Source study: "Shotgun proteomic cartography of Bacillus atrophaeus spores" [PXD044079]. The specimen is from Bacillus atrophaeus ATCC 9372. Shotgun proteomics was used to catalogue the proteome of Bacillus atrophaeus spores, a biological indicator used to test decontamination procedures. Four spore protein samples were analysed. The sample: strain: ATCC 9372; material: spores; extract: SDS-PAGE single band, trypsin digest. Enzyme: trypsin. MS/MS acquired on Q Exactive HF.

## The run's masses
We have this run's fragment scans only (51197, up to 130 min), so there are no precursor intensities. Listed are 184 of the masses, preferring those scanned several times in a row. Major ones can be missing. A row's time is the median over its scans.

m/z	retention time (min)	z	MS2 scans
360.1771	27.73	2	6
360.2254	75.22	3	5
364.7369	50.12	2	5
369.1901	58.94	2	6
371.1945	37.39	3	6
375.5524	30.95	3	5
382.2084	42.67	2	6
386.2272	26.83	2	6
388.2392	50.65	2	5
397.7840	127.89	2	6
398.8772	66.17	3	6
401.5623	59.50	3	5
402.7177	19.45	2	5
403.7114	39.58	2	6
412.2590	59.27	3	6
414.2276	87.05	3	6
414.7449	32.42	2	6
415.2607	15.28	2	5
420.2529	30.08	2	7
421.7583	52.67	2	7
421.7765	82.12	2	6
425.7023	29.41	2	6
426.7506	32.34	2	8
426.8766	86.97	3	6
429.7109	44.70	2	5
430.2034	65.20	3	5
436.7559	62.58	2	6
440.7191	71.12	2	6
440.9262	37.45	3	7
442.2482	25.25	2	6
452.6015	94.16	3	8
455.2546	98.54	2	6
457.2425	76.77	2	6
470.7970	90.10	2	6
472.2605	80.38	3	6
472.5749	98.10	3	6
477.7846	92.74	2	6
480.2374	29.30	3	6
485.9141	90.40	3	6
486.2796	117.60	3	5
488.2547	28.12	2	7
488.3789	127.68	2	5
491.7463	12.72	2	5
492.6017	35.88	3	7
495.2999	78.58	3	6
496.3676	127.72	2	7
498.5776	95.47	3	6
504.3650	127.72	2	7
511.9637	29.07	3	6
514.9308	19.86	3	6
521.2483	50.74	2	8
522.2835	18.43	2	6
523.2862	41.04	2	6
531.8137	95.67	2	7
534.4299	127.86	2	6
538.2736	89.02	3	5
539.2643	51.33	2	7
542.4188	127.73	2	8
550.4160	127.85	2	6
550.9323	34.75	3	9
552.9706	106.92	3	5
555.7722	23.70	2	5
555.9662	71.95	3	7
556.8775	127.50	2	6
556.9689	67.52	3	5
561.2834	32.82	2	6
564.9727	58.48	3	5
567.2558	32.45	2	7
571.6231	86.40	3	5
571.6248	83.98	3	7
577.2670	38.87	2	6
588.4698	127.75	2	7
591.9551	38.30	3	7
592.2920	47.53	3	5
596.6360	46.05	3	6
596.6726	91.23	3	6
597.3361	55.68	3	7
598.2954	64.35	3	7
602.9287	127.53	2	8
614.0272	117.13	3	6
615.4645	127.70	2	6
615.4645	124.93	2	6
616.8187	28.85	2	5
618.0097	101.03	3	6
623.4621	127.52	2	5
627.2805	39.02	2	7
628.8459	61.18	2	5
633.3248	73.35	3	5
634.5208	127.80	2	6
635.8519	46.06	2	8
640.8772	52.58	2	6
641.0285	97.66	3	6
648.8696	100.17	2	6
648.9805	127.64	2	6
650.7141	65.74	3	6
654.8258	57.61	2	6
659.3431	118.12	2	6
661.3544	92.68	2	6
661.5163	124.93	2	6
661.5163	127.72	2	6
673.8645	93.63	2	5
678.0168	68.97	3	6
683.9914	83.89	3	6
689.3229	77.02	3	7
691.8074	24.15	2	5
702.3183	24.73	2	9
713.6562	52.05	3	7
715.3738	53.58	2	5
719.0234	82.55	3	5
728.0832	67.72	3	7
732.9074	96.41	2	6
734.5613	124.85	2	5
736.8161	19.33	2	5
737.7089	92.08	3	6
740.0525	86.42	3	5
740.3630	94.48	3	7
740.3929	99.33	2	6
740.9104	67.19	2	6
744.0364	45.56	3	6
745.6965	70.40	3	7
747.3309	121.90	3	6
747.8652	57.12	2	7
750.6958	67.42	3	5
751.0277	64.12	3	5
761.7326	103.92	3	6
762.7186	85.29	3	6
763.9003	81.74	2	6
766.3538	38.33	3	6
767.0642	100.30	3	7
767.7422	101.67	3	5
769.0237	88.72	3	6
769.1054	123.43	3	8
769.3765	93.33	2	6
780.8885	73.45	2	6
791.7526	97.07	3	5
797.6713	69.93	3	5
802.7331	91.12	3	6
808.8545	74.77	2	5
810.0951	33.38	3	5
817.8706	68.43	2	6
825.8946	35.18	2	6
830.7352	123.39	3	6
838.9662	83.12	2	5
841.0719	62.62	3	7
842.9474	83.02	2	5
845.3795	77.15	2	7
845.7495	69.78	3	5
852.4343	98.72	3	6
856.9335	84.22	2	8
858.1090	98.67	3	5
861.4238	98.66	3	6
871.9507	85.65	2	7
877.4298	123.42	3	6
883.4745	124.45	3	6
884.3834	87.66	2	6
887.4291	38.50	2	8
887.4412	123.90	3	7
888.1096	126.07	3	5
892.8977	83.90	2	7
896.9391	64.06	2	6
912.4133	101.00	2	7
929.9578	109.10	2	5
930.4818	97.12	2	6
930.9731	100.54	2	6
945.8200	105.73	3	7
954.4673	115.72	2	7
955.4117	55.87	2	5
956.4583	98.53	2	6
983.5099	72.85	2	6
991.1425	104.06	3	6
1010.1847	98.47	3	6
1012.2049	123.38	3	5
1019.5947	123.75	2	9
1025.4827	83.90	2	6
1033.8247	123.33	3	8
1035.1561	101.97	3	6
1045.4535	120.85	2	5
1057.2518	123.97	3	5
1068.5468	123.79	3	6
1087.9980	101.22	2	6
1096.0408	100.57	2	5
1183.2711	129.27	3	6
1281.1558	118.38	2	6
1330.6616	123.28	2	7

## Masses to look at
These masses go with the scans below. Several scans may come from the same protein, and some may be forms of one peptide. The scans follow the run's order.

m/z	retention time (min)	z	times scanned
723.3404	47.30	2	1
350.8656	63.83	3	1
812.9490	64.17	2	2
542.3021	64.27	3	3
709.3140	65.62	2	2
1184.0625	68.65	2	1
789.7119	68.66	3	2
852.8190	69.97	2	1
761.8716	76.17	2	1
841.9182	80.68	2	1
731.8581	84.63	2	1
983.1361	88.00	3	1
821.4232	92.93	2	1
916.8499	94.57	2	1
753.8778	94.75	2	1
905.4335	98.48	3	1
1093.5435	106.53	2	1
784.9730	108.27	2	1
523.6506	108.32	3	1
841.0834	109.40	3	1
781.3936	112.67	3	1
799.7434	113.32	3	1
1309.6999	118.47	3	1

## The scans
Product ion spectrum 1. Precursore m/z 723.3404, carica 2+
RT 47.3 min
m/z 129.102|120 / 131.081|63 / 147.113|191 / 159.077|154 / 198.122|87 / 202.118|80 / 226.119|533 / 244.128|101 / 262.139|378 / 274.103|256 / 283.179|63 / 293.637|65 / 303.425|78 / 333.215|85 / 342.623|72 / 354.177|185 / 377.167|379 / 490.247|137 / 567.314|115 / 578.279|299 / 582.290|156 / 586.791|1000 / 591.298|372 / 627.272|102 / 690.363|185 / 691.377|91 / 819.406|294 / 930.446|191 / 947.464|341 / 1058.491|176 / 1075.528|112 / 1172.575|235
Candidate: TGDPQQEVTIDDK
Assignment confidence: 99%
Assignments: y1-H2O = 129.102, a2 = 131.081, y1 = 147.113, b2 = 159.077, internal-PQ-CO = 198.122, internal-PQ = 226.119, y2-H2O = 244.128, y2 = 262.139, b3 = 274.103, internal-PQQ = 354.177, y3 = 377.167, y4 = 490.247, y10-NH3^2 = 578.279, internal-PQQEV = 582.290, y10^2 = 586.791, y5 = 591.298, b6 = 627.272, y6 = 690.363, y7 = 819.406, y8-NH3 = 930.446, y8 = 947.464, y9-NH3 = 1058.491, y9 = 1075.528, y10 = 1172.575

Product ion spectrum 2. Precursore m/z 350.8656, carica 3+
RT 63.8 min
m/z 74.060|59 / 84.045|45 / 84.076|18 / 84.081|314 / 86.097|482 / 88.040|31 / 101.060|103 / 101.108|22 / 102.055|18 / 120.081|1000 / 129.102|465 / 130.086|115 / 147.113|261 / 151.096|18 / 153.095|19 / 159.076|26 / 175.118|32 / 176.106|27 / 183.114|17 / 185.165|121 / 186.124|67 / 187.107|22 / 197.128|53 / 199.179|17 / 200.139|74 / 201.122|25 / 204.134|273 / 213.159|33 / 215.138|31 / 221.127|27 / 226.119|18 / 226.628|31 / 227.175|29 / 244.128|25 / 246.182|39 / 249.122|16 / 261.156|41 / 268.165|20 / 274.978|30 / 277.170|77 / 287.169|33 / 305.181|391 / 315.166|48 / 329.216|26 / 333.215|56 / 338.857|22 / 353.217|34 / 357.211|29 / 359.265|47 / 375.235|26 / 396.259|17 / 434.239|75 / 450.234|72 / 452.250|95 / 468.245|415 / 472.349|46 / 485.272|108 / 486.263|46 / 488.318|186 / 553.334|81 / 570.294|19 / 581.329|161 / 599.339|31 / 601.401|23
Candidate: ELKDIFTGK
Assignment confidence: 99%
Assignments: y1^2 = 74.060, imm E-H2O = 84.045, imm K-NH3 = 84.081, imm L/I = 86.097, imm D = 88.040, imm K = 101.108, a1 = 102.055, imm F = 120.081, y1-H2O = 129.102, y1-NH3 = 130.086, y1 = 147.113, y3^2 = 153.095, internal-TG = 159.076, y2-H2O = 186.124, y2-NH3 = 187.107, y2 = 204.134, a2 = 215.138, internal-FT-CO = 221.127, y4^2 = 226.628, internal-KD = 244.128, internal-FT = 249.122, y3-H2O = 287.169, y3 = 305.181, b3-H2O = 353.217, internal-LKD = 357.211, y4-H2O = 434.239, y4 = 452.250, b4-H2O = 468.245, b5-H2O = 581.329, b5 = 599.339

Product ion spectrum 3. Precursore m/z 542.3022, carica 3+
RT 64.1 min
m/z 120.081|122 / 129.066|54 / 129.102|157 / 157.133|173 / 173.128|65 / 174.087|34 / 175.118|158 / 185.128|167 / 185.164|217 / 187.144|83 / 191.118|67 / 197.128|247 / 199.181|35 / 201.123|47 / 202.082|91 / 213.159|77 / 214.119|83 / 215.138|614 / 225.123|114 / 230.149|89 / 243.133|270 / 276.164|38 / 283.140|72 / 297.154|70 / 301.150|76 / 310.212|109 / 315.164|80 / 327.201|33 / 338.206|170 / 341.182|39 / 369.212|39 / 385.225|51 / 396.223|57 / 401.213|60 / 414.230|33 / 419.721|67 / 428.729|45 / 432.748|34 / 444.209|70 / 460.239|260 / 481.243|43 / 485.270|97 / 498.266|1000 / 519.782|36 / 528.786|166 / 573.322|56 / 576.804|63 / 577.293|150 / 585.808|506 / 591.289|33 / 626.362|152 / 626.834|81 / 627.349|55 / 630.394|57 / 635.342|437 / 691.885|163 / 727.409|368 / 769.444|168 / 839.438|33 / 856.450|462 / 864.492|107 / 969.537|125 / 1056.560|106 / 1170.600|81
Candidate: ELIVNSIETKPPER
Assignment confidence: 99%
Assignments: internal-SI-CO = 173.128, internal-NS-CO = 174.087, y1 = 175.118, internal-IV-CO = 185.164, internal-SI = 201.123, internal-NS = 202.082, internal-IV = 213.159, internal-VN = 214.119, a2 = 215.138, b2-H2O = 225.123, internal-TK = 230.149, b2 = 243.133, internal-VNS-H2O = 283.140, internal-NSI-H2O = 297.154, internal-VNS = 301.150, internal-NSI = 315.164, internal-IVN = 327.201, b3-H2O = 338.206, y3 = 401.213, internal-IVNS = 414.230, y7-H2O^2 = 419.721, y7^2 = 428.729, internal-NSIE = 444.209, y4-NH3 = 481.243, y8^2 = 485.270, y4 = 498.266, y9-H2O^2 = 519.782, y9^2 = 528.786, y10-H2O^2 = 576.804, y10-NH3^2 = 577.293, y10^2 = 585.808, y5 = 626.362, y11-NH3^2 = 626.834, y11^2 = 635.342, y12^2 = 691.885, y6 = 727.409, b7 = 769.444, y7 = 856.450, y8 = 969.537, y9 = 1056.560, y10 = 1170.600

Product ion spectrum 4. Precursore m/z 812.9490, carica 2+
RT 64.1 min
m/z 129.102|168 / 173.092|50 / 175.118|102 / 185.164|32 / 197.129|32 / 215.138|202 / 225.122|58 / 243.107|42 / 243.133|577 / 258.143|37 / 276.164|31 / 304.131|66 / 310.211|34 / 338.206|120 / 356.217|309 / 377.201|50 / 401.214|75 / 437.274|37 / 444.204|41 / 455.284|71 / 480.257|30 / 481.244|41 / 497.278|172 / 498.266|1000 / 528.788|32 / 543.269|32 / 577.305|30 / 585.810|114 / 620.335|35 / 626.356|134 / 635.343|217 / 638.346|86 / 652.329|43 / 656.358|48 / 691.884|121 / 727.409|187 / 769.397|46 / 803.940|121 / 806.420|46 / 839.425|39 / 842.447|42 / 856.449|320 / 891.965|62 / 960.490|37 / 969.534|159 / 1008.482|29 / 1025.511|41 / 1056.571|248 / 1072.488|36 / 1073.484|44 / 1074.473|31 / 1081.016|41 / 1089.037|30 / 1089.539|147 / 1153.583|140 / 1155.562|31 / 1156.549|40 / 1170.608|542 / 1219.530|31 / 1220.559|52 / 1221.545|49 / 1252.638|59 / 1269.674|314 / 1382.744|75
Same neutral mass as scan 3, in a different charge state and at about the same time. Recurring here: scan 3's y7, y8, y9, y9^2, y10, y10^2, y11^2 and y12^2.
Candidate: ELIVNSIETKPPER
Assignment confidence: 99%
Assignments: y1 = 175.118, a2 = 215.138, b2-H2O = 225.122, b2 = 243.133, b3-H2O = 338.206, b3 = 356.217, y3 = 401.214, b4-H2O = 437.274, internal-NSIE = 444.204, b4 = 455.284, y4-H2O = 480.257, y4-NH3 = 481.244, y4 = 498.266, y9^2 = 528.788, y10^2 = 585.810, y5 = 626.356, y11^2 = 635.343, b6-H2O = 638.346, b6 = 656.358, y12^2 = 691.884, y6 = 727.409, parent-H2O^2 = 803.940, y7-NH3 = 839.425, y7 = 856.449, y8 = 969.534, y9 = 1056.571, y10-NH3 = 1153.583, y10 = 1170.608, y11-NH3 = 1252.638, y11 = 1269.674, y12 = 1382.744

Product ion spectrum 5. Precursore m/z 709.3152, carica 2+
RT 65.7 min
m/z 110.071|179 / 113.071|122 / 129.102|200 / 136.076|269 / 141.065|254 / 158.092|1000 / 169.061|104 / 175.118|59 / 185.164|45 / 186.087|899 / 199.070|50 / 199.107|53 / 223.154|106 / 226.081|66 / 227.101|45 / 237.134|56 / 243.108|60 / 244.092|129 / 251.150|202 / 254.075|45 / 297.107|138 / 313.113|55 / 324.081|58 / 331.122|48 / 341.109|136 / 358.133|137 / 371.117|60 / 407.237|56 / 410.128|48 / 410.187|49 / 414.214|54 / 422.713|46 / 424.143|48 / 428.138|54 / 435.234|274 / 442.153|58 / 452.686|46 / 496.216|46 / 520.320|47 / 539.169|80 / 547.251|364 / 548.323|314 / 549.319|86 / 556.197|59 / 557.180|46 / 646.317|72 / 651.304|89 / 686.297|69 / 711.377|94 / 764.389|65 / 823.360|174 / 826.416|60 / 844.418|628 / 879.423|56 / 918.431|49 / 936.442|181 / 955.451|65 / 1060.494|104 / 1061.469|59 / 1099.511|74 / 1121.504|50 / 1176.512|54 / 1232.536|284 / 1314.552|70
Candidate: NAGDSEPTVHIYD
Assignment confidence: 99%
Assignments: imm H = 110.071, imm Y = 136.076, a2 = 158.092, b2-NH3 = 169.061, b2 = 186.087, internal-PT = 199.107, internal-HI-CO = 223.154, b3-NH3 = 226.081, internal-EP = 227.101, internal-VH = 237.134, b3 = 243.108, internal-AGD = 244.092, internal-HI = 251.150, y2 = 297.107, internal-AGDS = 331.122, b4-NH3 = 341.109, b4 = 358.133, y3 = 410.187, internal-HIY = 414.214, y7^2 = 422.713, b5-NH3 = 428.138, internal-PTVH = 435.234, y4 = 547.251, b6-H2O = 556.197, b6-NH3 = 557.180, y5 = 646.317, internal-PTVHIY = 711.377, y7-H2O = 826.416, y7 = 844.418, y8-H2O = 955.451, y9 = 1060.494, b11 = 1121.504, y11 = 1232.536

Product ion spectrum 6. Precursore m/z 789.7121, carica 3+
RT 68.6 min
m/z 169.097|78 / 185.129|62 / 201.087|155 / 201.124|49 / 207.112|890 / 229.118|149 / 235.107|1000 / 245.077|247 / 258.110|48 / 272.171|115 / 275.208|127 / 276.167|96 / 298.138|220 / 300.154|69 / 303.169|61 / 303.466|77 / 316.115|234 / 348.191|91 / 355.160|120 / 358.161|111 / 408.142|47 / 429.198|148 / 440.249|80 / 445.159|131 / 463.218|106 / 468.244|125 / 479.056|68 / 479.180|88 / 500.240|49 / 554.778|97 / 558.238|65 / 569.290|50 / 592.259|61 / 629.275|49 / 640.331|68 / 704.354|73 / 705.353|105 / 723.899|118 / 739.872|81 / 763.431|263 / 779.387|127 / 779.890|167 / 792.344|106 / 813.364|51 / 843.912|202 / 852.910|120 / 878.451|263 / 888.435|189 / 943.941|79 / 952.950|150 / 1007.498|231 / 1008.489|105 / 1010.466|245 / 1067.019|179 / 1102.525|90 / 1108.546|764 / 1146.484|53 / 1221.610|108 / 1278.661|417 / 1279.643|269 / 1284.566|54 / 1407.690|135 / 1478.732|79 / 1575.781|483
Candidate: YALDEAEPAEGITEDSSNTVKK
Assignment confidence: 99%
Assignments: internal-PA = 169.097, internal-AL = 185.129, internal-EA = 201.087, internal-TV = 201.124, a2 = 207.112, internal-LD = 229.118, b2 = 235.107, internal-DE = 245.077, internal-AEG = 258.110, y2 = 275.208, internal-AEP = 298.138, internal-ALD = 300.154, internal-DEA = 316.115, b3 = 348.191, internal-PAEG = 355.160, internal-LDE = 358.161, internal-ALDE = 429.198, internal-DEAE = 445.159, b4 = 463.218, internal-PAEGI = 468.244, y10^2 = 554.778, internal-PAEGIT = 569.290, b5 = 592.259, y13^2 = 704.354, y14^2 = 739.872, y7 = 763.431, y15-H2O^2 = 779.387, y15-NH3^2 = 779.890, b7 = 792.344, y16-H2O^2 = 843.912, y16^2 = 852.910, y8 = 878.451, y17^2 = 888.435, y18-H2O^2 = 943.941, y18^2 = 952.950, y9 = 1007.498, y19^2 = 1010.466, y20^2 = 1067.019, y21^2 = 1102.525, y10 = 1108.546, b11 = 1146.484, y11 = 1221.610, y12 = 1278.661, y13 = 1407.690, y14 = 1478.732, y15 = 1575.781

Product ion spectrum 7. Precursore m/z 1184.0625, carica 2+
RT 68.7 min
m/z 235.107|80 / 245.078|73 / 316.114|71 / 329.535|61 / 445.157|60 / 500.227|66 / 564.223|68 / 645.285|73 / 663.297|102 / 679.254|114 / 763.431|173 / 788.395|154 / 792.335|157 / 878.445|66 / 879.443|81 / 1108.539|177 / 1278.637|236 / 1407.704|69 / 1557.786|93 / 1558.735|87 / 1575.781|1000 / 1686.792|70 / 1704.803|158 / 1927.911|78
Same neutral mass as scan 6, in a different charge state and at about the same time. Shared peaks include that scan's b2, b7, y7, y8, y10, y12, y13 and y15.
Candidate: YALDEAEPAEGITEDSSNTVKK
Assignment confidence: 90%
Assignments: b2 = 235.107, internal-DE = 245.078, internal-DEA = 316.114, internal-DEAE = 445.157, b6-H2O = 645.285, b6 = 663.297, y7 = 763.431, y15^2 = 788.395, b7 = 792.335, y8 = 878.445, y17-H2O^2 = 879.443, y10 = 1108.539, y12 = 1278.637, y13 = 1407.704, y15-H2O = 1557.786, y15-NH3 = 1558.735, y15 = 1575.781, y16-H2O = 1686.792, y16 = 1704.803

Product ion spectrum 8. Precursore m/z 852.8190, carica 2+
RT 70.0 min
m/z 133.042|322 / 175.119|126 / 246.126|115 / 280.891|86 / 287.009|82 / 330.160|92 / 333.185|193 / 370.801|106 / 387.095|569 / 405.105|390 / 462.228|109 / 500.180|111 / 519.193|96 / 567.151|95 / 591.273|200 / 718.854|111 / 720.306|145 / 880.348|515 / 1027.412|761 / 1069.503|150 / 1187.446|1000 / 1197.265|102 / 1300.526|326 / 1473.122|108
Candidate: EDC[Carbamidomethyl]LC[Carbamidomethyl]FC[Carbamidomethyl]EEEASR
Assignment confidence: 99%
Assignments: imm C(cam) = 133.042, y1 = 175.119, y3 = 333.185, b3-H2O = 387.095, b3 = 405.105, y4 = 462.228, b4-H2O = 500.180, y5 = 591.273, y6 = 720.306, y7 = 880.348, y8 = 1027.412, y9 = 1187.446, y10 = 1300.526

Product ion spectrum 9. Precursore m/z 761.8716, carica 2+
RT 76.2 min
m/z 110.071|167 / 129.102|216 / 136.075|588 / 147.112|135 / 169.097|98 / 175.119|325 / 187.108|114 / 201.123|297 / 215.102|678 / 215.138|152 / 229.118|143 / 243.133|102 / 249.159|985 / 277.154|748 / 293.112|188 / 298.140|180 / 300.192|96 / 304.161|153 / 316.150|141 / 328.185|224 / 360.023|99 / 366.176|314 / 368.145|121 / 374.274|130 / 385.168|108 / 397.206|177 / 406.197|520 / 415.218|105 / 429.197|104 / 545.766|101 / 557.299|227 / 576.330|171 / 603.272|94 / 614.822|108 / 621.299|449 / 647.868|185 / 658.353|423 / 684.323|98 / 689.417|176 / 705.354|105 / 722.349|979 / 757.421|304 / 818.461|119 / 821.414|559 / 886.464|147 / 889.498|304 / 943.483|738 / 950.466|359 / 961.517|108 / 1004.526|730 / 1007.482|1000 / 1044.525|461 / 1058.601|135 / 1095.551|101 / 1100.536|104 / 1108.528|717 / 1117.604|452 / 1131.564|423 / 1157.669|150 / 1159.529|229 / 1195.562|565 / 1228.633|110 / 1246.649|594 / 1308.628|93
Candidate: VDLSTGEVTGM[Oxidation]IER
Assignment confidence: 99%
Assignments: y1 = 175.119, a2 = 187.108, b2 = 215.102, internal-DLS-H2O = 298.140, a3 = 300.192, y2 = 304.161, internal-DLS = 316.150, b3 = 328.185, b4-H2O = 397.206, b4 = 415.218, y10-H2O^2 = 545.766, y5-CH4SO = 557.299, y5 = 621.299, y6-CH4SO = 658.353, b7-H2O = 684.323, y6 = 722.349, y7-CH4SO = 757.421, y7 = 821.414, y8-CH4SO = 886.464, y9-CH4SO = 943.483, y8 = 950.466, y9 = 1007.482, y10-CH4SO = 1044.525, y10 = 1108.528, y11-CH4SO = 1131.564, y11 = 1195.562, y12 = 1308.628
Looks chimeric with: LYEIDAELSDKVK/2 at m/z 761.90, with y1 = 147.112, b2 = 277.154, y3 = 374.274, b3 = 406.197, y5 = 576.330, y6 = 689.417, y7 = 818.461, y8 = 889.498, y9 = 1004.526, y10 = 1117.604, y11 = 1246.649

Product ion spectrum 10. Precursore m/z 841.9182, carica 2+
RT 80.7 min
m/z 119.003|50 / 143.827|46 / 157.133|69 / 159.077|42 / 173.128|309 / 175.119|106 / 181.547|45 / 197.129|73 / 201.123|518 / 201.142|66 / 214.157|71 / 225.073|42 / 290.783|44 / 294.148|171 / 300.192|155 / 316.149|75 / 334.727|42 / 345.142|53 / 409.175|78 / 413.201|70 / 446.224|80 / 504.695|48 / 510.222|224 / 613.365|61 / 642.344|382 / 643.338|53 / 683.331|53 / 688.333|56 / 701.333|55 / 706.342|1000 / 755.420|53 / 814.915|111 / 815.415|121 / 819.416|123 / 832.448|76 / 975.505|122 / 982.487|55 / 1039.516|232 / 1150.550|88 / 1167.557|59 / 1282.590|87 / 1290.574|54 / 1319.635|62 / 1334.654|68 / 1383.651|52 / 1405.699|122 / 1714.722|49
Candidate: SIVTDQGYIPVTDM[Oxidation]K
Assignment confidence: 99%
Assignments: a2 = 173.128, internal-PV = 197.129, b2 = 201.123, y2 = 294.148, b3 = 300.192, internal-VTD = 316.149, internal-TDQ = 345.142, y3 = 409.175, internal-PVTD = 413.201, y4-CH4SO = 446.224, y4 = 510.222, y6-CH4SO = 642.344, b7-H2O = 683.331, y6-H2O = 688.333, y6 = 706.342, y7 = 819.416, y8 = 982.487, y9 = 1039.516, y10-NH3 = 1150.550, y10 = 1167.557, y11 = 1282.590, y12 = 1383.651

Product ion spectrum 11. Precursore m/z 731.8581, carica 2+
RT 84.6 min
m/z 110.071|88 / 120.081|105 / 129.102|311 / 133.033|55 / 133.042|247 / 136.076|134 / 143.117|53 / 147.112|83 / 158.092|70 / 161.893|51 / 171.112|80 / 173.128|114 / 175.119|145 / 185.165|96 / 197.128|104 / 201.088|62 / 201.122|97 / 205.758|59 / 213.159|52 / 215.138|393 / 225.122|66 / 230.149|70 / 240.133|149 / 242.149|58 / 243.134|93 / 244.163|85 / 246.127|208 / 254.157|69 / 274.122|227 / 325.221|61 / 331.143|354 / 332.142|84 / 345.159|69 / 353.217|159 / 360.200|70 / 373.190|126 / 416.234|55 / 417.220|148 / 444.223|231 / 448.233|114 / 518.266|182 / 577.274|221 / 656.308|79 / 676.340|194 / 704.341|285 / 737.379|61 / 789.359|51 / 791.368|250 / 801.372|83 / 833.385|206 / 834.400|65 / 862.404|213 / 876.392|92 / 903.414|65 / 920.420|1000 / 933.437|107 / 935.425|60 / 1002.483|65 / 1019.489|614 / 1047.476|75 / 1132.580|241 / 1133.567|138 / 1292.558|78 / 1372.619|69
Candidate: VAC[Carbamidomethyl]LVSEWTGANR
Assignment confidence: 99%
Assignments: imm C(cam) = 133.042, a2 = 143.117, y1-NH3 = 158.092, b2 = 171.112, y1 = 175.119, b3 = 331.143, internal-AC[Carbamidomethyl]L = 345.159, y3 = 360.200, internal-C[Carbamidomethyl]LV = 373.190, a4 = 416.234, y4 = 417.220, b4 = 444.223, y5 = 518.266, y6 = 704.341, y7 = 833.385, y8 = 920.420, y9 = 1019.489, y10 = 1132.580

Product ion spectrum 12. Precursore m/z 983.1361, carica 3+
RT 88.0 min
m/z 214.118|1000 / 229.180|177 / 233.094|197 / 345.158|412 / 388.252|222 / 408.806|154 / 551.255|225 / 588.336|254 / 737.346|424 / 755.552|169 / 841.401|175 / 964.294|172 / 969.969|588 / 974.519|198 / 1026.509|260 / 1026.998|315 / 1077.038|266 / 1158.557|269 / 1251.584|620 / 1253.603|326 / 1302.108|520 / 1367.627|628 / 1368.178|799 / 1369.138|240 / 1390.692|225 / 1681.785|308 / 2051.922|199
Candidate: NVMTGEYTIWAYQHSYTKGEAEGLAK
Assignment confidence: 90%
Assignments: b2 = 214.118, internal-MT = 233.094, b3 = 345.158, y4 = 388.252, y6 = 588.336, y15^2 = 841.401, y17^2 = 969.969, y18^2 = 1026.509, y19^2 = 1077.038, y20^2 = 1158.557, y22^2 = 1251.584, y23^2 = 1302.108, y24^2 = 1367.627, y13 = 1390.692, y15 = 1681.785

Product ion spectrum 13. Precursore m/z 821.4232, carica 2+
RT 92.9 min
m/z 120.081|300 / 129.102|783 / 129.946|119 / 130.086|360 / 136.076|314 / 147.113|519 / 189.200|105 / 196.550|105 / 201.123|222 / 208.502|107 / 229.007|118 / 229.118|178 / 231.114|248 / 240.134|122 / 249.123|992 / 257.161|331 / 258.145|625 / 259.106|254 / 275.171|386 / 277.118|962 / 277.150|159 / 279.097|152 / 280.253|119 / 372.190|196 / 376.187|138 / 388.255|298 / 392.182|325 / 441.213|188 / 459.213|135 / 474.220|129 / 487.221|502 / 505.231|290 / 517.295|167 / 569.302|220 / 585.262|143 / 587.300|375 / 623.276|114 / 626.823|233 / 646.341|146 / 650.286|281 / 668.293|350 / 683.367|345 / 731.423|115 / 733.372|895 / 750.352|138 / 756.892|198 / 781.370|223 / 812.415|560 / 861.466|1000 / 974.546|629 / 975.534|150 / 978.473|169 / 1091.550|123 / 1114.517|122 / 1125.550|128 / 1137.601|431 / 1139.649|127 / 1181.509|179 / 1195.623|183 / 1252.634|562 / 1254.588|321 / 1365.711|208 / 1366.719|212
Candidate: EFLDYLKSEEIQK
Assignment confidence: 99%
Assignments: imm F = 120.081, y1-H2O = 129.102, y1-NH3 = 130.086, imm Y = 136.076, y1 = 147.113, internal-LD-CO = 201.123, internal-LD = 229.118, a2 = 249.123, y2-H2O = 257.161, y2-NH3 = 258.145, b2-H2O = 259.106, y2 = 275.171, b2 = 277.118, internal-DY = 279.097, b3-H2O = 372.190, internal-FLD = 376.187, y3 = 388.255, internal-LDY = 392.182, internal-KSEE = 474.220, b4-H2O = 487.221, b4 = 505.231, y4 = 517.295, y9^2 = 569.302, y10^2 = 626.823, y5 = 646.341, b5-H2O = 650.286, b5 = 668.293, y11^2 = 683.367, y6 = 733.372, y12^2 = 756.892, b6 = 781.370, parent-H2O^2 = 812.415, y7 = 861.466, y8 = 974.546, b9 = 1125.550, y9 = 1137.601, y10 = 1252.634, b10 = 1254.588, y11 = 1365.711, y11 M+1 = 1366.719

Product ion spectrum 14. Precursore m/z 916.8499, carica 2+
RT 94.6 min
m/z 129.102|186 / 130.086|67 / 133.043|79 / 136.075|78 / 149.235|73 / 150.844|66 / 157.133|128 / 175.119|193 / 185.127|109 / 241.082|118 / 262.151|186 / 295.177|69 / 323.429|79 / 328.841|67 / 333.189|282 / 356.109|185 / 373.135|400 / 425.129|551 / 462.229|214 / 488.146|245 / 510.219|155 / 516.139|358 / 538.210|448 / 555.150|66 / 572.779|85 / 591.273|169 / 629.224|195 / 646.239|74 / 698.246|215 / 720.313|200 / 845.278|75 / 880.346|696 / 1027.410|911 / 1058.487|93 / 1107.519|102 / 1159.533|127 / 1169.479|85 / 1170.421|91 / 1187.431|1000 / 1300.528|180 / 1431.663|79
Relative to scan 8, the neutral mass is about 128.06 Da heavier. Recurring here: that scan's y3, y4, y5, y6, y7, y8, y9 and y10.
Candidate: QEDC[Carbamidomethyl]LC[Carbamidomethyl]FC[Carbamidomethyl]EEEASR
Assignment confidence: 99%
Assignments: imm C(cam) = 133.043, y1 = 175.119, b2-NH3 = 241.082, y2 = 262.151, y3 = 333.189, b3-NH3 = 356.109, b3 = 373.135, y4 = 462.229, b4-NH3 = 516.139, y5 = 591.273, b5-NH3 = 629.224, y6 = 720.313, y7 = 880.346, y8 = 1027.410, y9-NH3 = 1170.421, y9 = 1187.431, y10 = 1300.528

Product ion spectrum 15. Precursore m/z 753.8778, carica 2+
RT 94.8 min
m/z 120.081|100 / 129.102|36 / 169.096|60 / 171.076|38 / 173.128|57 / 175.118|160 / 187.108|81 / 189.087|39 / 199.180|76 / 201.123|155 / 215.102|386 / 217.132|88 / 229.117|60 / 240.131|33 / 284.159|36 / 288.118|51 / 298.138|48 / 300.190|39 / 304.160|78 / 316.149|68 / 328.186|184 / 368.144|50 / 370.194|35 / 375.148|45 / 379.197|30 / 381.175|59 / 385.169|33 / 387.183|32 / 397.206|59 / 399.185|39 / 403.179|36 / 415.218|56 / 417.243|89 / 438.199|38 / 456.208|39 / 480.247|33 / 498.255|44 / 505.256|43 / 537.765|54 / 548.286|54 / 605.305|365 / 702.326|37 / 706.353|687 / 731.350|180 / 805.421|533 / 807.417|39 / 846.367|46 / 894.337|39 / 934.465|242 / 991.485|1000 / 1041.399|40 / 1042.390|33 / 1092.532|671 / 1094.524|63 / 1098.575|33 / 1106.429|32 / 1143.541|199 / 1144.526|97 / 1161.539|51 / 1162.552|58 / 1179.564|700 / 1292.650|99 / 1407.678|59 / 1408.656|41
Relative to scan 9, this peptide measures about 15.99 Da lighter. Shared peaks include that scan's b2, b3, b4, y1 and y2. Moved by the same mass: scan 9's y5 to 605.305, y6 to 706.353, y7 to 805.421, y8 to 934.465, y9 to 991.485.
Candidate: VDLSTGEVTGMIER
Assignment confidence: 99%
Assignments: internal-ST-H2O = 171.076, internal-LS-CO = 173.128, y1 = 175.118, a2 = 187.108, internal-ST = 189.087, internal-LS = 201.123, b2 = 215.102, internal-DL = 229.117, internal-TGE = 288.118, internal-DLS-H2O = 298.138, a3 = 300.190, y2 = 304.160, internal-DLS = 316.149, b3 = 328.186, internal-STGE = 375.148, b4-H2O = 397.206, b4 = 415.218, y3 = 417.243, b5-H2O = 498.255, y10-H2O^2 = 537.765, y4 = 548.286, y5 = 605.305, b7 = 702.326, y6 = 706.353, y7 = 805.421, y8 = 934.465, y9 = 991.485, y10 = 1092.532, y11 = 1179.564, y12 = 1292.650, y13 = 1407.678

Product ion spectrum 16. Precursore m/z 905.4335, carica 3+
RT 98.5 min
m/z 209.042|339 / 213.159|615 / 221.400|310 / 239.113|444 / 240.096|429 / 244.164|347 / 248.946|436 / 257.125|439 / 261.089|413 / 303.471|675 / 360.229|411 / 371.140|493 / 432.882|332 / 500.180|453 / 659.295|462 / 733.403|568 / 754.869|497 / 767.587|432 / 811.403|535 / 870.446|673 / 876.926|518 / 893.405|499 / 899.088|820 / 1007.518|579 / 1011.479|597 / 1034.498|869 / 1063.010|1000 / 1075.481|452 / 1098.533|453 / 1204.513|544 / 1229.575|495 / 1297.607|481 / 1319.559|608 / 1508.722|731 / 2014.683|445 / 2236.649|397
Candidate: QQMEAGPAFMITGEDVHHITNVMR isolated at M+2
Assignment confidence: 90%
Assignments: b2-H2O = 239.113, b2-NH3 = 240.096, b2 = 257.125, internal-ME = 261.089, b3-NH3 = 371.140, b4-NH3 = 500.180, y6 = 733.403, y13^2 = 754.869, y14^2 = 811.403, y7 = 870.446, y15^2 = 876.926, parent-NH3^3 = 899.088, y8 = 1007.518, y18^2 = 1034.498, y19^2 = 1063.010, y20^2 = 1098.533, y13 = 1508.722

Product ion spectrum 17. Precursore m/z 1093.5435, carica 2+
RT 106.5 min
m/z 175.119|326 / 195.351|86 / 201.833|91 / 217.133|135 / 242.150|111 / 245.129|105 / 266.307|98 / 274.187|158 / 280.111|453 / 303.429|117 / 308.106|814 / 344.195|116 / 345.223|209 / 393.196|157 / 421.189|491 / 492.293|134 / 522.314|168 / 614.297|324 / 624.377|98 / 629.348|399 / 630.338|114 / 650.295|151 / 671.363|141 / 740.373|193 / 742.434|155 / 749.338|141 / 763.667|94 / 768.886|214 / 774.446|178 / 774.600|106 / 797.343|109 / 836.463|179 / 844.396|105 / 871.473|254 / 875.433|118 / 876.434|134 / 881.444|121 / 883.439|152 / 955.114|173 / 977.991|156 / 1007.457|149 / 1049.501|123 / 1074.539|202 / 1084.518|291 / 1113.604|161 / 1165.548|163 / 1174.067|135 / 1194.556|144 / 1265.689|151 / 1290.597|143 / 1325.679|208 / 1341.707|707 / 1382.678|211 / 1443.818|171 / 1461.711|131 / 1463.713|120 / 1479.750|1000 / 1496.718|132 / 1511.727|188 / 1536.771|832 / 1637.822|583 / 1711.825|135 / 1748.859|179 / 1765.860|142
Candidate: C[Carbamidomethyl]FIQTGPGPDEIEIHFAVR
Assignment confidence: 99%
Assignments: y1 = 175.119, internal-IQ = 242.150, y2 = 274.187, a2 = 280.111, b2 = 308.106, y3 = 345.223, a3 = 393.196, b3 = 421.189, y4 = 492.293, y5 = 629.348, b5 = 650.295, y13^2 = 740.373, y6 = 742.434, y14^2 = 768.886, y7 = 871.473, y16^2 = 883.439, parent-H2O^2 = 1084.518, y9 = 1113.604, y11 = 1325.679, y13 = 1479.750, y14 = 1536.771, y15 = 1637.822, y16-NH3 = 1748.859, y16 = 1765.860

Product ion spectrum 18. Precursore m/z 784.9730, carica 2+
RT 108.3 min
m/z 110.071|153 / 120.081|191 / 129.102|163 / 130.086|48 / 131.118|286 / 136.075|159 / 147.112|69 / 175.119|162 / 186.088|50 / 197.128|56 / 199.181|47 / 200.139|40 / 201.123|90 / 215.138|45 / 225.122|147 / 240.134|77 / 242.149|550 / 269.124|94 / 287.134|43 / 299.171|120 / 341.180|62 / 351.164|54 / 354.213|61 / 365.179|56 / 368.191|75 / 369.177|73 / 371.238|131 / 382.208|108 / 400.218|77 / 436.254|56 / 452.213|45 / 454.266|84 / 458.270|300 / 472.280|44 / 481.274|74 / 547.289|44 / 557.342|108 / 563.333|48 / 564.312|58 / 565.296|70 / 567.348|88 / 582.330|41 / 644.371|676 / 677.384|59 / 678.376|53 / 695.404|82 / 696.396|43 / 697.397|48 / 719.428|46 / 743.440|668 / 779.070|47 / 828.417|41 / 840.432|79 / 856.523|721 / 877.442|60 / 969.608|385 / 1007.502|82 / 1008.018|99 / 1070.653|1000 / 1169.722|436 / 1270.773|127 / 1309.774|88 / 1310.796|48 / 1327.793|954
Candidate: LQGTVTLLVSVSPVR
Assignment confidence: 99%
Assignments: y1 = 175.119, internal-QG = 186.088, internal-PV = 197.128, internal-TV = 201.123, internal-TL = 215.138, b2-NH3 = 225.122, b2 = 242.149, internal-QGT-H2O = 269.124, internal-QGT = 287.134, b3 = 299.171, y3-NH3 = 354.213, y3 = 371.238, b4-H2O = 382.208, b4 = 400.218, y4 = 458.270, b5-H2O = 481.274, y5 = 557.342, y6 = 644.371, b7-H2O = 695.404, b7-NH3 = 696.396, y14-H2O^2 = 719.428, y7 = 743.440, y8 = 856.523, y9 = 969.608, y10 = 1070.653, y11 = 1169.722, y12 = 1270.773, y13-H2O = 1309.774, y13 = 1327.793

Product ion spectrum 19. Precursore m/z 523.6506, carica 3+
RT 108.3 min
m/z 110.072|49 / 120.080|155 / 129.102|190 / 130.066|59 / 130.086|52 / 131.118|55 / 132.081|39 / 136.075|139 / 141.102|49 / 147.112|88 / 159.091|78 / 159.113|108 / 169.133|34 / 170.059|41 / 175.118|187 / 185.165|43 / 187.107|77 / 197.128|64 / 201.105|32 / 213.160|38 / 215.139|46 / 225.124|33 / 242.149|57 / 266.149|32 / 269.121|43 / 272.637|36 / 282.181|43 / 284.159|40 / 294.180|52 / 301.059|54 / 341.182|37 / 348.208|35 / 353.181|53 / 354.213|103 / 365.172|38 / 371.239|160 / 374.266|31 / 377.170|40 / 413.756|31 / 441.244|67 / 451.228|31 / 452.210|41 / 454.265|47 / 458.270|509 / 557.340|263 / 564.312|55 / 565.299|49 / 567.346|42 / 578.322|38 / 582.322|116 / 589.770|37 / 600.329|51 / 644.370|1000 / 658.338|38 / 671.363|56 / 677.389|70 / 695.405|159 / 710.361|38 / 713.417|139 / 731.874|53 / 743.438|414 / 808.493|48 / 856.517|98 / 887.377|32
Same neutral mass as scan 18, in a different charge state and at about the same time. The peaks in common include that scan's b2, y1, y3, y4, y5, y6, y7 and y8.
Candidate: LQGTVTLLVSVSPVR
Assignment confidence: 99%
Assignments: internal-VS-CO = 159.113, internal-PV-CO = 169.133, y1 = 175.118, internal-LV-CO = 185.165, internal-VS = 187.107, internal-PV = 197.128, internal-LV = 213.160, internal-TL = 215.139, b2-NH3 = 225.124, b2 = 242.149, internal-VSP-H2O = 266.149, internal-VSP = 284.159, y3-NH3 = 354.213, y3 = 371.239, y4-NH3 = 441.244, y4 = 458.270, y5 = 557.340, b6-H2O = 582.322, b6 = 600.329, y6 = 644.370, b7-H2O = 695.405, b7 = 713.417, y7 = 743.438, b8-H2O = 808.493, y8 = 856.517

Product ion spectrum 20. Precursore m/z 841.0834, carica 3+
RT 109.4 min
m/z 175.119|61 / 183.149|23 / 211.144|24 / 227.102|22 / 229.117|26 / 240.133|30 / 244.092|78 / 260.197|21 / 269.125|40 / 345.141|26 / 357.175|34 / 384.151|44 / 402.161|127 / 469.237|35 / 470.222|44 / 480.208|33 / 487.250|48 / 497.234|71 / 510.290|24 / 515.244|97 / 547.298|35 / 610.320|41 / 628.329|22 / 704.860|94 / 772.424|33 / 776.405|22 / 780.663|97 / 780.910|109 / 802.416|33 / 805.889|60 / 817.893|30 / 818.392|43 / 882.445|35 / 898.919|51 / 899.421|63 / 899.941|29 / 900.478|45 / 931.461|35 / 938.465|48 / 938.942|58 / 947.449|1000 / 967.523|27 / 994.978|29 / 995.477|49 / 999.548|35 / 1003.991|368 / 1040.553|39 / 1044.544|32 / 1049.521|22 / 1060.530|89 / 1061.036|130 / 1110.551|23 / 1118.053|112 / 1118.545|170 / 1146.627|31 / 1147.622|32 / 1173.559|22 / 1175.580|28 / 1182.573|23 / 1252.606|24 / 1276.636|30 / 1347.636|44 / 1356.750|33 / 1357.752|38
Candidate: EKNENSPVYLATMLEHDYLVR
Assignment confidence: 90%
Assignments: y1 = 175.119, b2-H2O = 240.133, y6 = 802.416, y7 = 931.461, y8 = 1044.544, y9 = 1175.580, y10 = 1276.636
Looks chimeric with: GTQDILPGESDRWQYVEQIMR/3 at m/z 841.08, with b4 = 402.161, b5 = 515.244, y4 = 547.298, b6 = 628.329, y9 = 1252.606

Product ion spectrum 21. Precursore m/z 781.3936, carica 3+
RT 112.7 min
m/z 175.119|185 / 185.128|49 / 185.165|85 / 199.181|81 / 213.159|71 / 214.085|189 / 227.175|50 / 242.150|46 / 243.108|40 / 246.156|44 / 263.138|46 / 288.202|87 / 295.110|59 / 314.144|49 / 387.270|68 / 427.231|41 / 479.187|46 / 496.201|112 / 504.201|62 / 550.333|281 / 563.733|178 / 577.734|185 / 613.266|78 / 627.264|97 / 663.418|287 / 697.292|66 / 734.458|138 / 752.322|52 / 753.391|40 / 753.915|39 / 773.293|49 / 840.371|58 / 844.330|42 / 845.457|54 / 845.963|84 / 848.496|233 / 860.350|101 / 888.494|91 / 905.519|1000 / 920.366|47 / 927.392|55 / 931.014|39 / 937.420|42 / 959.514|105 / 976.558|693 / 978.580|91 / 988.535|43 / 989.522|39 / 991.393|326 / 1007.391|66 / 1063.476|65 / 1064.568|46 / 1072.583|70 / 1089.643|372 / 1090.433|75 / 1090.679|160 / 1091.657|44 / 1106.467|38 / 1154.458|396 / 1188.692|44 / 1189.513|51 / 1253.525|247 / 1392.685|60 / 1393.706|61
Candidate: FM[Oxidation]PEHDFAYVLAGNAIYVIR
Assignment confidence: 99%
Assignments: y1 = 175.119, internal-LA = 185.128, internal-VL-CO = 185.165, internal-VL = 213.159, internal-LAG = 242.150, internal-AGN = 243.108, internal-YV = 263.138, y2 = 288.202, b2 = 295.110, internal-AGNA = 314.144, y3 = 387.270, internal-PEHD = 479.187, b8^2 = 496.201, y4 = 550.333, b9^2 = 577.734, b10^2 = 627.264, y5 = 663.418, internal-PEHDFA = 697.292, y6 = 734.458, b6 = 773.293, b15^2 = 840.371, y7 = 848.496, y8-NH3 = 888.494, y8 = 905.519, b7 = 920.366, b8-CH4SO = 927.392, y9 = 976.558, b8 = 991.393, y10 = 1089.643, b9 = 1154.458, y11 = 1188.692, b10 = 1253.525

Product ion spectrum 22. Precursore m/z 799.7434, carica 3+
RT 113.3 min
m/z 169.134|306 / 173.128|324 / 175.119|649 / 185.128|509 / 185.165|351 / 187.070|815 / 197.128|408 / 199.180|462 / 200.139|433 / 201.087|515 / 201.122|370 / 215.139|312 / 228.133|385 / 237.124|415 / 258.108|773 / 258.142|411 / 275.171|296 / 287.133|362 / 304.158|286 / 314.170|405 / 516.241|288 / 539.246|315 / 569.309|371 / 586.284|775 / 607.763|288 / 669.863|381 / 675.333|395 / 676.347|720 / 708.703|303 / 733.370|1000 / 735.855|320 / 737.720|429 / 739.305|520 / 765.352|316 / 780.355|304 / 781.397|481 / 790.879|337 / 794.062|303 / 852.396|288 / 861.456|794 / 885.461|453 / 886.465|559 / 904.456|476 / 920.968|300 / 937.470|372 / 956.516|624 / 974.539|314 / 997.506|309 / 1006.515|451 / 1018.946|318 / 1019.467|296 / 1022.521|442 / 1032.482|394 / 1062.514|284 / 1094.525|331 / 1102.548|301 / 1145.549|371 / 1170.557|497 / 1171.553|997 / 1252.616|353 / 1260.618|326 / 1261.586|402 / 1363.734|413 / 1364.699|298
Compared with scan 13, the neutral mass is about 755.38 Da heavier. The peaks in common include scan 13's y2, y6, y7, y8 and y9^2. Moved by the same mass: that scan's b2 to 1032.482 (b10 here), b4 to 1260.618 (b12 here).
Candidate: GEAEGLAKEFLDYLKSEEIQK
Assignment confidence: 90%
Assignments: b2 = 187.070, b3 = 258.108, y2-NH3 = 258.142, y2 = 275.171, b6-H2O = 539.246, y9^2 = 569.309, y6 = 733.370, y19^3 = 737.720, parent-NH3^3 = 794.062, y7 = 861.456, y14^2 = 885.461, y8 = 974.539, b10 = 1032.482, b12 = 1260.618

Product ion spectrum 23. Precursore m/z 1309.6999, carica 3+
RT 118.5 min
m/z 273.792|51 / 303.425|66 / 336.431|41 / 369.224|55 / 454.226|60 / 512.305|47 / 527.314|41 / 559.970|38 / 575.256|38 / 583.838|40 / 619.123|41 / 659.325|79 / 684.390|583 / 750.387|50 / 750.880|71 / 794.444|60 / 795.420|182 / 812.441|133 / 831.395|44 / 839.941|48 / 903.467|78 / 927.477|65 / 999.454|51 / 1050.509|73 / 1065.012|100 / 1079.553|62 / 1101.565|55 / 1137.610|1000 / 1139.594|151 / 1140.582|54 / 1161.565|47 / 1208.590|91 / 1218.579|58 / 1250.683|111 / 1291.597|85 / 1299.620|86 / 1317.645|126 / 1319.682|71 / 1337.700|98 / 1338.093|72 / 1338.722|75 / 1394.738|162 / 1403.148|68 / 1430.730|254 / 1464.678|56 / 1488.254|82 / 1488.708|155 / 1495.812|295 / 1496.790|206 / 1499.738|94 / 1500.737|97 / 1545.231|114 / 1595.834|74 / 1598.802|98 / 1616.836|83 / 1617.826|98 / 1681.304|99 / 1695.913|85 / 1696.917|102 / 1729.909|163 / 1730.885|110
Candidate: ASTFVLHFNNSVISVIDNGTLTVTGSIPLDQPPETIK isolated at M+2
Assignment confidence: 75%
Competing matches: ASTFVLHFNNSVISVIDN[Deamidated]GTLTVTGSIPLDQPPETIK isolated at M+1 (confidence 10%)
The 1 Da shift has two readings: isotope or deamidation.
Assignments (top candidate): internal-PLDQ = 454.226, b12^2 = 659.325, y6 = 684.390, b14-H2O^2 = 750.387, b14-NH3^2 = 750.880, y7-H2O = 794.444, y7-NH3 = 795.420, y7 = 812.441, y16-NH3^2 = 839.941, b8 = 903.467, y8 = 927.477, b20-NH3^2 = 1050.509, y10 = 1137.610, b11 = 1218.579, y11 = 1250.683, b12-H2O = 1299.620, b12 = 1317.645, y12 = 1337.700, y13 = 1394.738, b13 = 1430.730, y14 = 1495.812, b14-H2O = 1499.738, b14-NH3 = 1500.737, b15-H2O = 1598.802, b15 = 1616.836, b15 M+1 = 1617.826, y16 = 1695.913, y16 M+1 = 1696.917, b16 = 1729.909

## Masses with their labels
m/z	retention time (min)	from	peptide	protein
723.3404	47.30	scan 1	TGDPQQEVTIDDK	Lipoprotein (A0ABM5LTH2)
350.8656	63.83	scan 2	ELKDIFTGK	Phosphate-binding protein (A0ABM5LZ73)
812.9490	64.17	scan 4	ELIVNSIETKPPER	Factor interacting with DNA helicase PcrA (A0ABN3ZF98)
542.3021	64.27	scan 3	ELIVNSIETKPPER	Factor interacting with DNA helicase PcrA (A0ABN3ZF98)
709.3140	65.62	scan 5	NAGDSEPTVHIYD	Lipoprotein (A0ABM5LTH2)
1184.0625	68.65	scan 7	YALDEAEPAEGITEDSSNTVKK	Phosphate-binding protein (A0ABM5LZ73)
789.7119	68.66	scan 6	YALDEAEPAEGITEDSSNTVKK	Phosphate-binding protein (A0ABM5LZ73)
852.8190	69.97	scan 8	EDC[Carbamidomethyl]LC[Carbamidomethyl]FC[Carbamidomethyl]EEEASR	Factor interacting with DNA helicase PcrA (A0ABN3ZF98)
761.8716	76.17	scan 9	VDLSTGEVTGM[Oxidation]IER	Factor interacting with DNA helicase PcrA (A0ABN3ZF98)
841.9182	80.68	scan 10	SIVTDQGYIPVTDM[Oxidation]K	Phosphate-binding protein (A0ABM5LZ73)
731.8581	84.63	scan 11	VAC[Carbamidomethyl]LVSEWTGANR	Ribosomal RNA small subunit methyltransferase E (A0ABN3ZFS1)
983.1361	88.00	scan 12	NVMTGEYTIWAYQHSYTKGEAEGLAK	Phosphate-binding protein (A0ABM5LZ73)
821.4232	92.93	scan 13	EFLDYLKSEEIQK	Phosphate-binding protein (A0ABM5LZ73)
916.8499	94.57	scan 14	QEDC[Carbamidomethyl]LC[Carbamidomethyl]FC[Carbamidomethyl]EEEASR	Factor interacting with DNA helicase PcrA (A0ABN3ZF98)
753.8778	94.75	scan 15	VDLSTGEVTGMIER	Factor interacting with DNA helicase PcrA (A0ABN3ZF98)
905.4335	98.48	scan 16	QQMEAGPAFMITGEDVHHITNVMR isolated at M+2	Ribosomal RNA small subunit methyltransferase E (A0ABN3ZFS1)
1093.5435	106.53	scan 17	C[Carbamidomethyl]FIQTGPGPDEIEIHFAVR	Factor interacting with DNA helicase PcrA (A0ABN3ZF98)
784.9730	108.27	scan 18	LQGTVTLLVSVSPVR	Factor interacting with DNA helicase PcrA (A0ABN3ZF98)
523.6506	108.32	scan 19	LQGTVTLLVSVSPVR	Factor interacting with DNA helicase PcrA (A0ABN3ZF98)
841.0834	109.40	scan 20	EKNENSPVYLATMLEHDYLVR	Lipoprotein (A0ABM5LTH2)
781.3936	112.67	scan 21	FM[Oxidation]PEHDFAYVLAGNAIYVIR	Factor interacting with DNA helicase PcrA (A0ABN3ZF98)
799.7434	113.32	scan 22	GEAEGLAKEFLDYLKSEEIQK	Phosphate-binding protein (A0ABM5LZ73)
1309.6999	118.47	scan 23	ASTFVLHFNNSVISVIDNGTLTVTGSIPLDQPPETIK isolated at M+2 (uncertain)	Factor interacting with DNA helicase PcrA (A0ABN3ZF98)

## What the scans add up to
- Scans 1, 5 and 20: 3 peptides of Lipoprotein (BATR1942_00845, A0ABM5LTH2). These scans cover residues 153-173, 200-212 and 385-397 of its 397 residues.
- Scans 2, 6, 7, 10, 12, 13 and 22: 6 peptides of Phosphate-binding protein (BATR1942_10810, A0ABM5LZ73). These scans cover residues 140-148, 180-201 and 237-290 of its 300 residues.
- Scans 3, 4, 8, 9, 14, 15, 17, 18, 19, 21 and 23: 8 peptides of Factor interacting with DNA helicase PcrA (BATR1942_16680, A0ABN3ZF98). These scans cover residues 16-29, 68-101, 213-269 and 306-333 of its 453 residues.
- Scans 11 and 16: 2 peptides of Ribosomal RNA small subunit methyltransferase E (BATR1942_11030, A0ABN3ZFS1). These scans cover residues 11-34 and 63-75 of its 256 residues.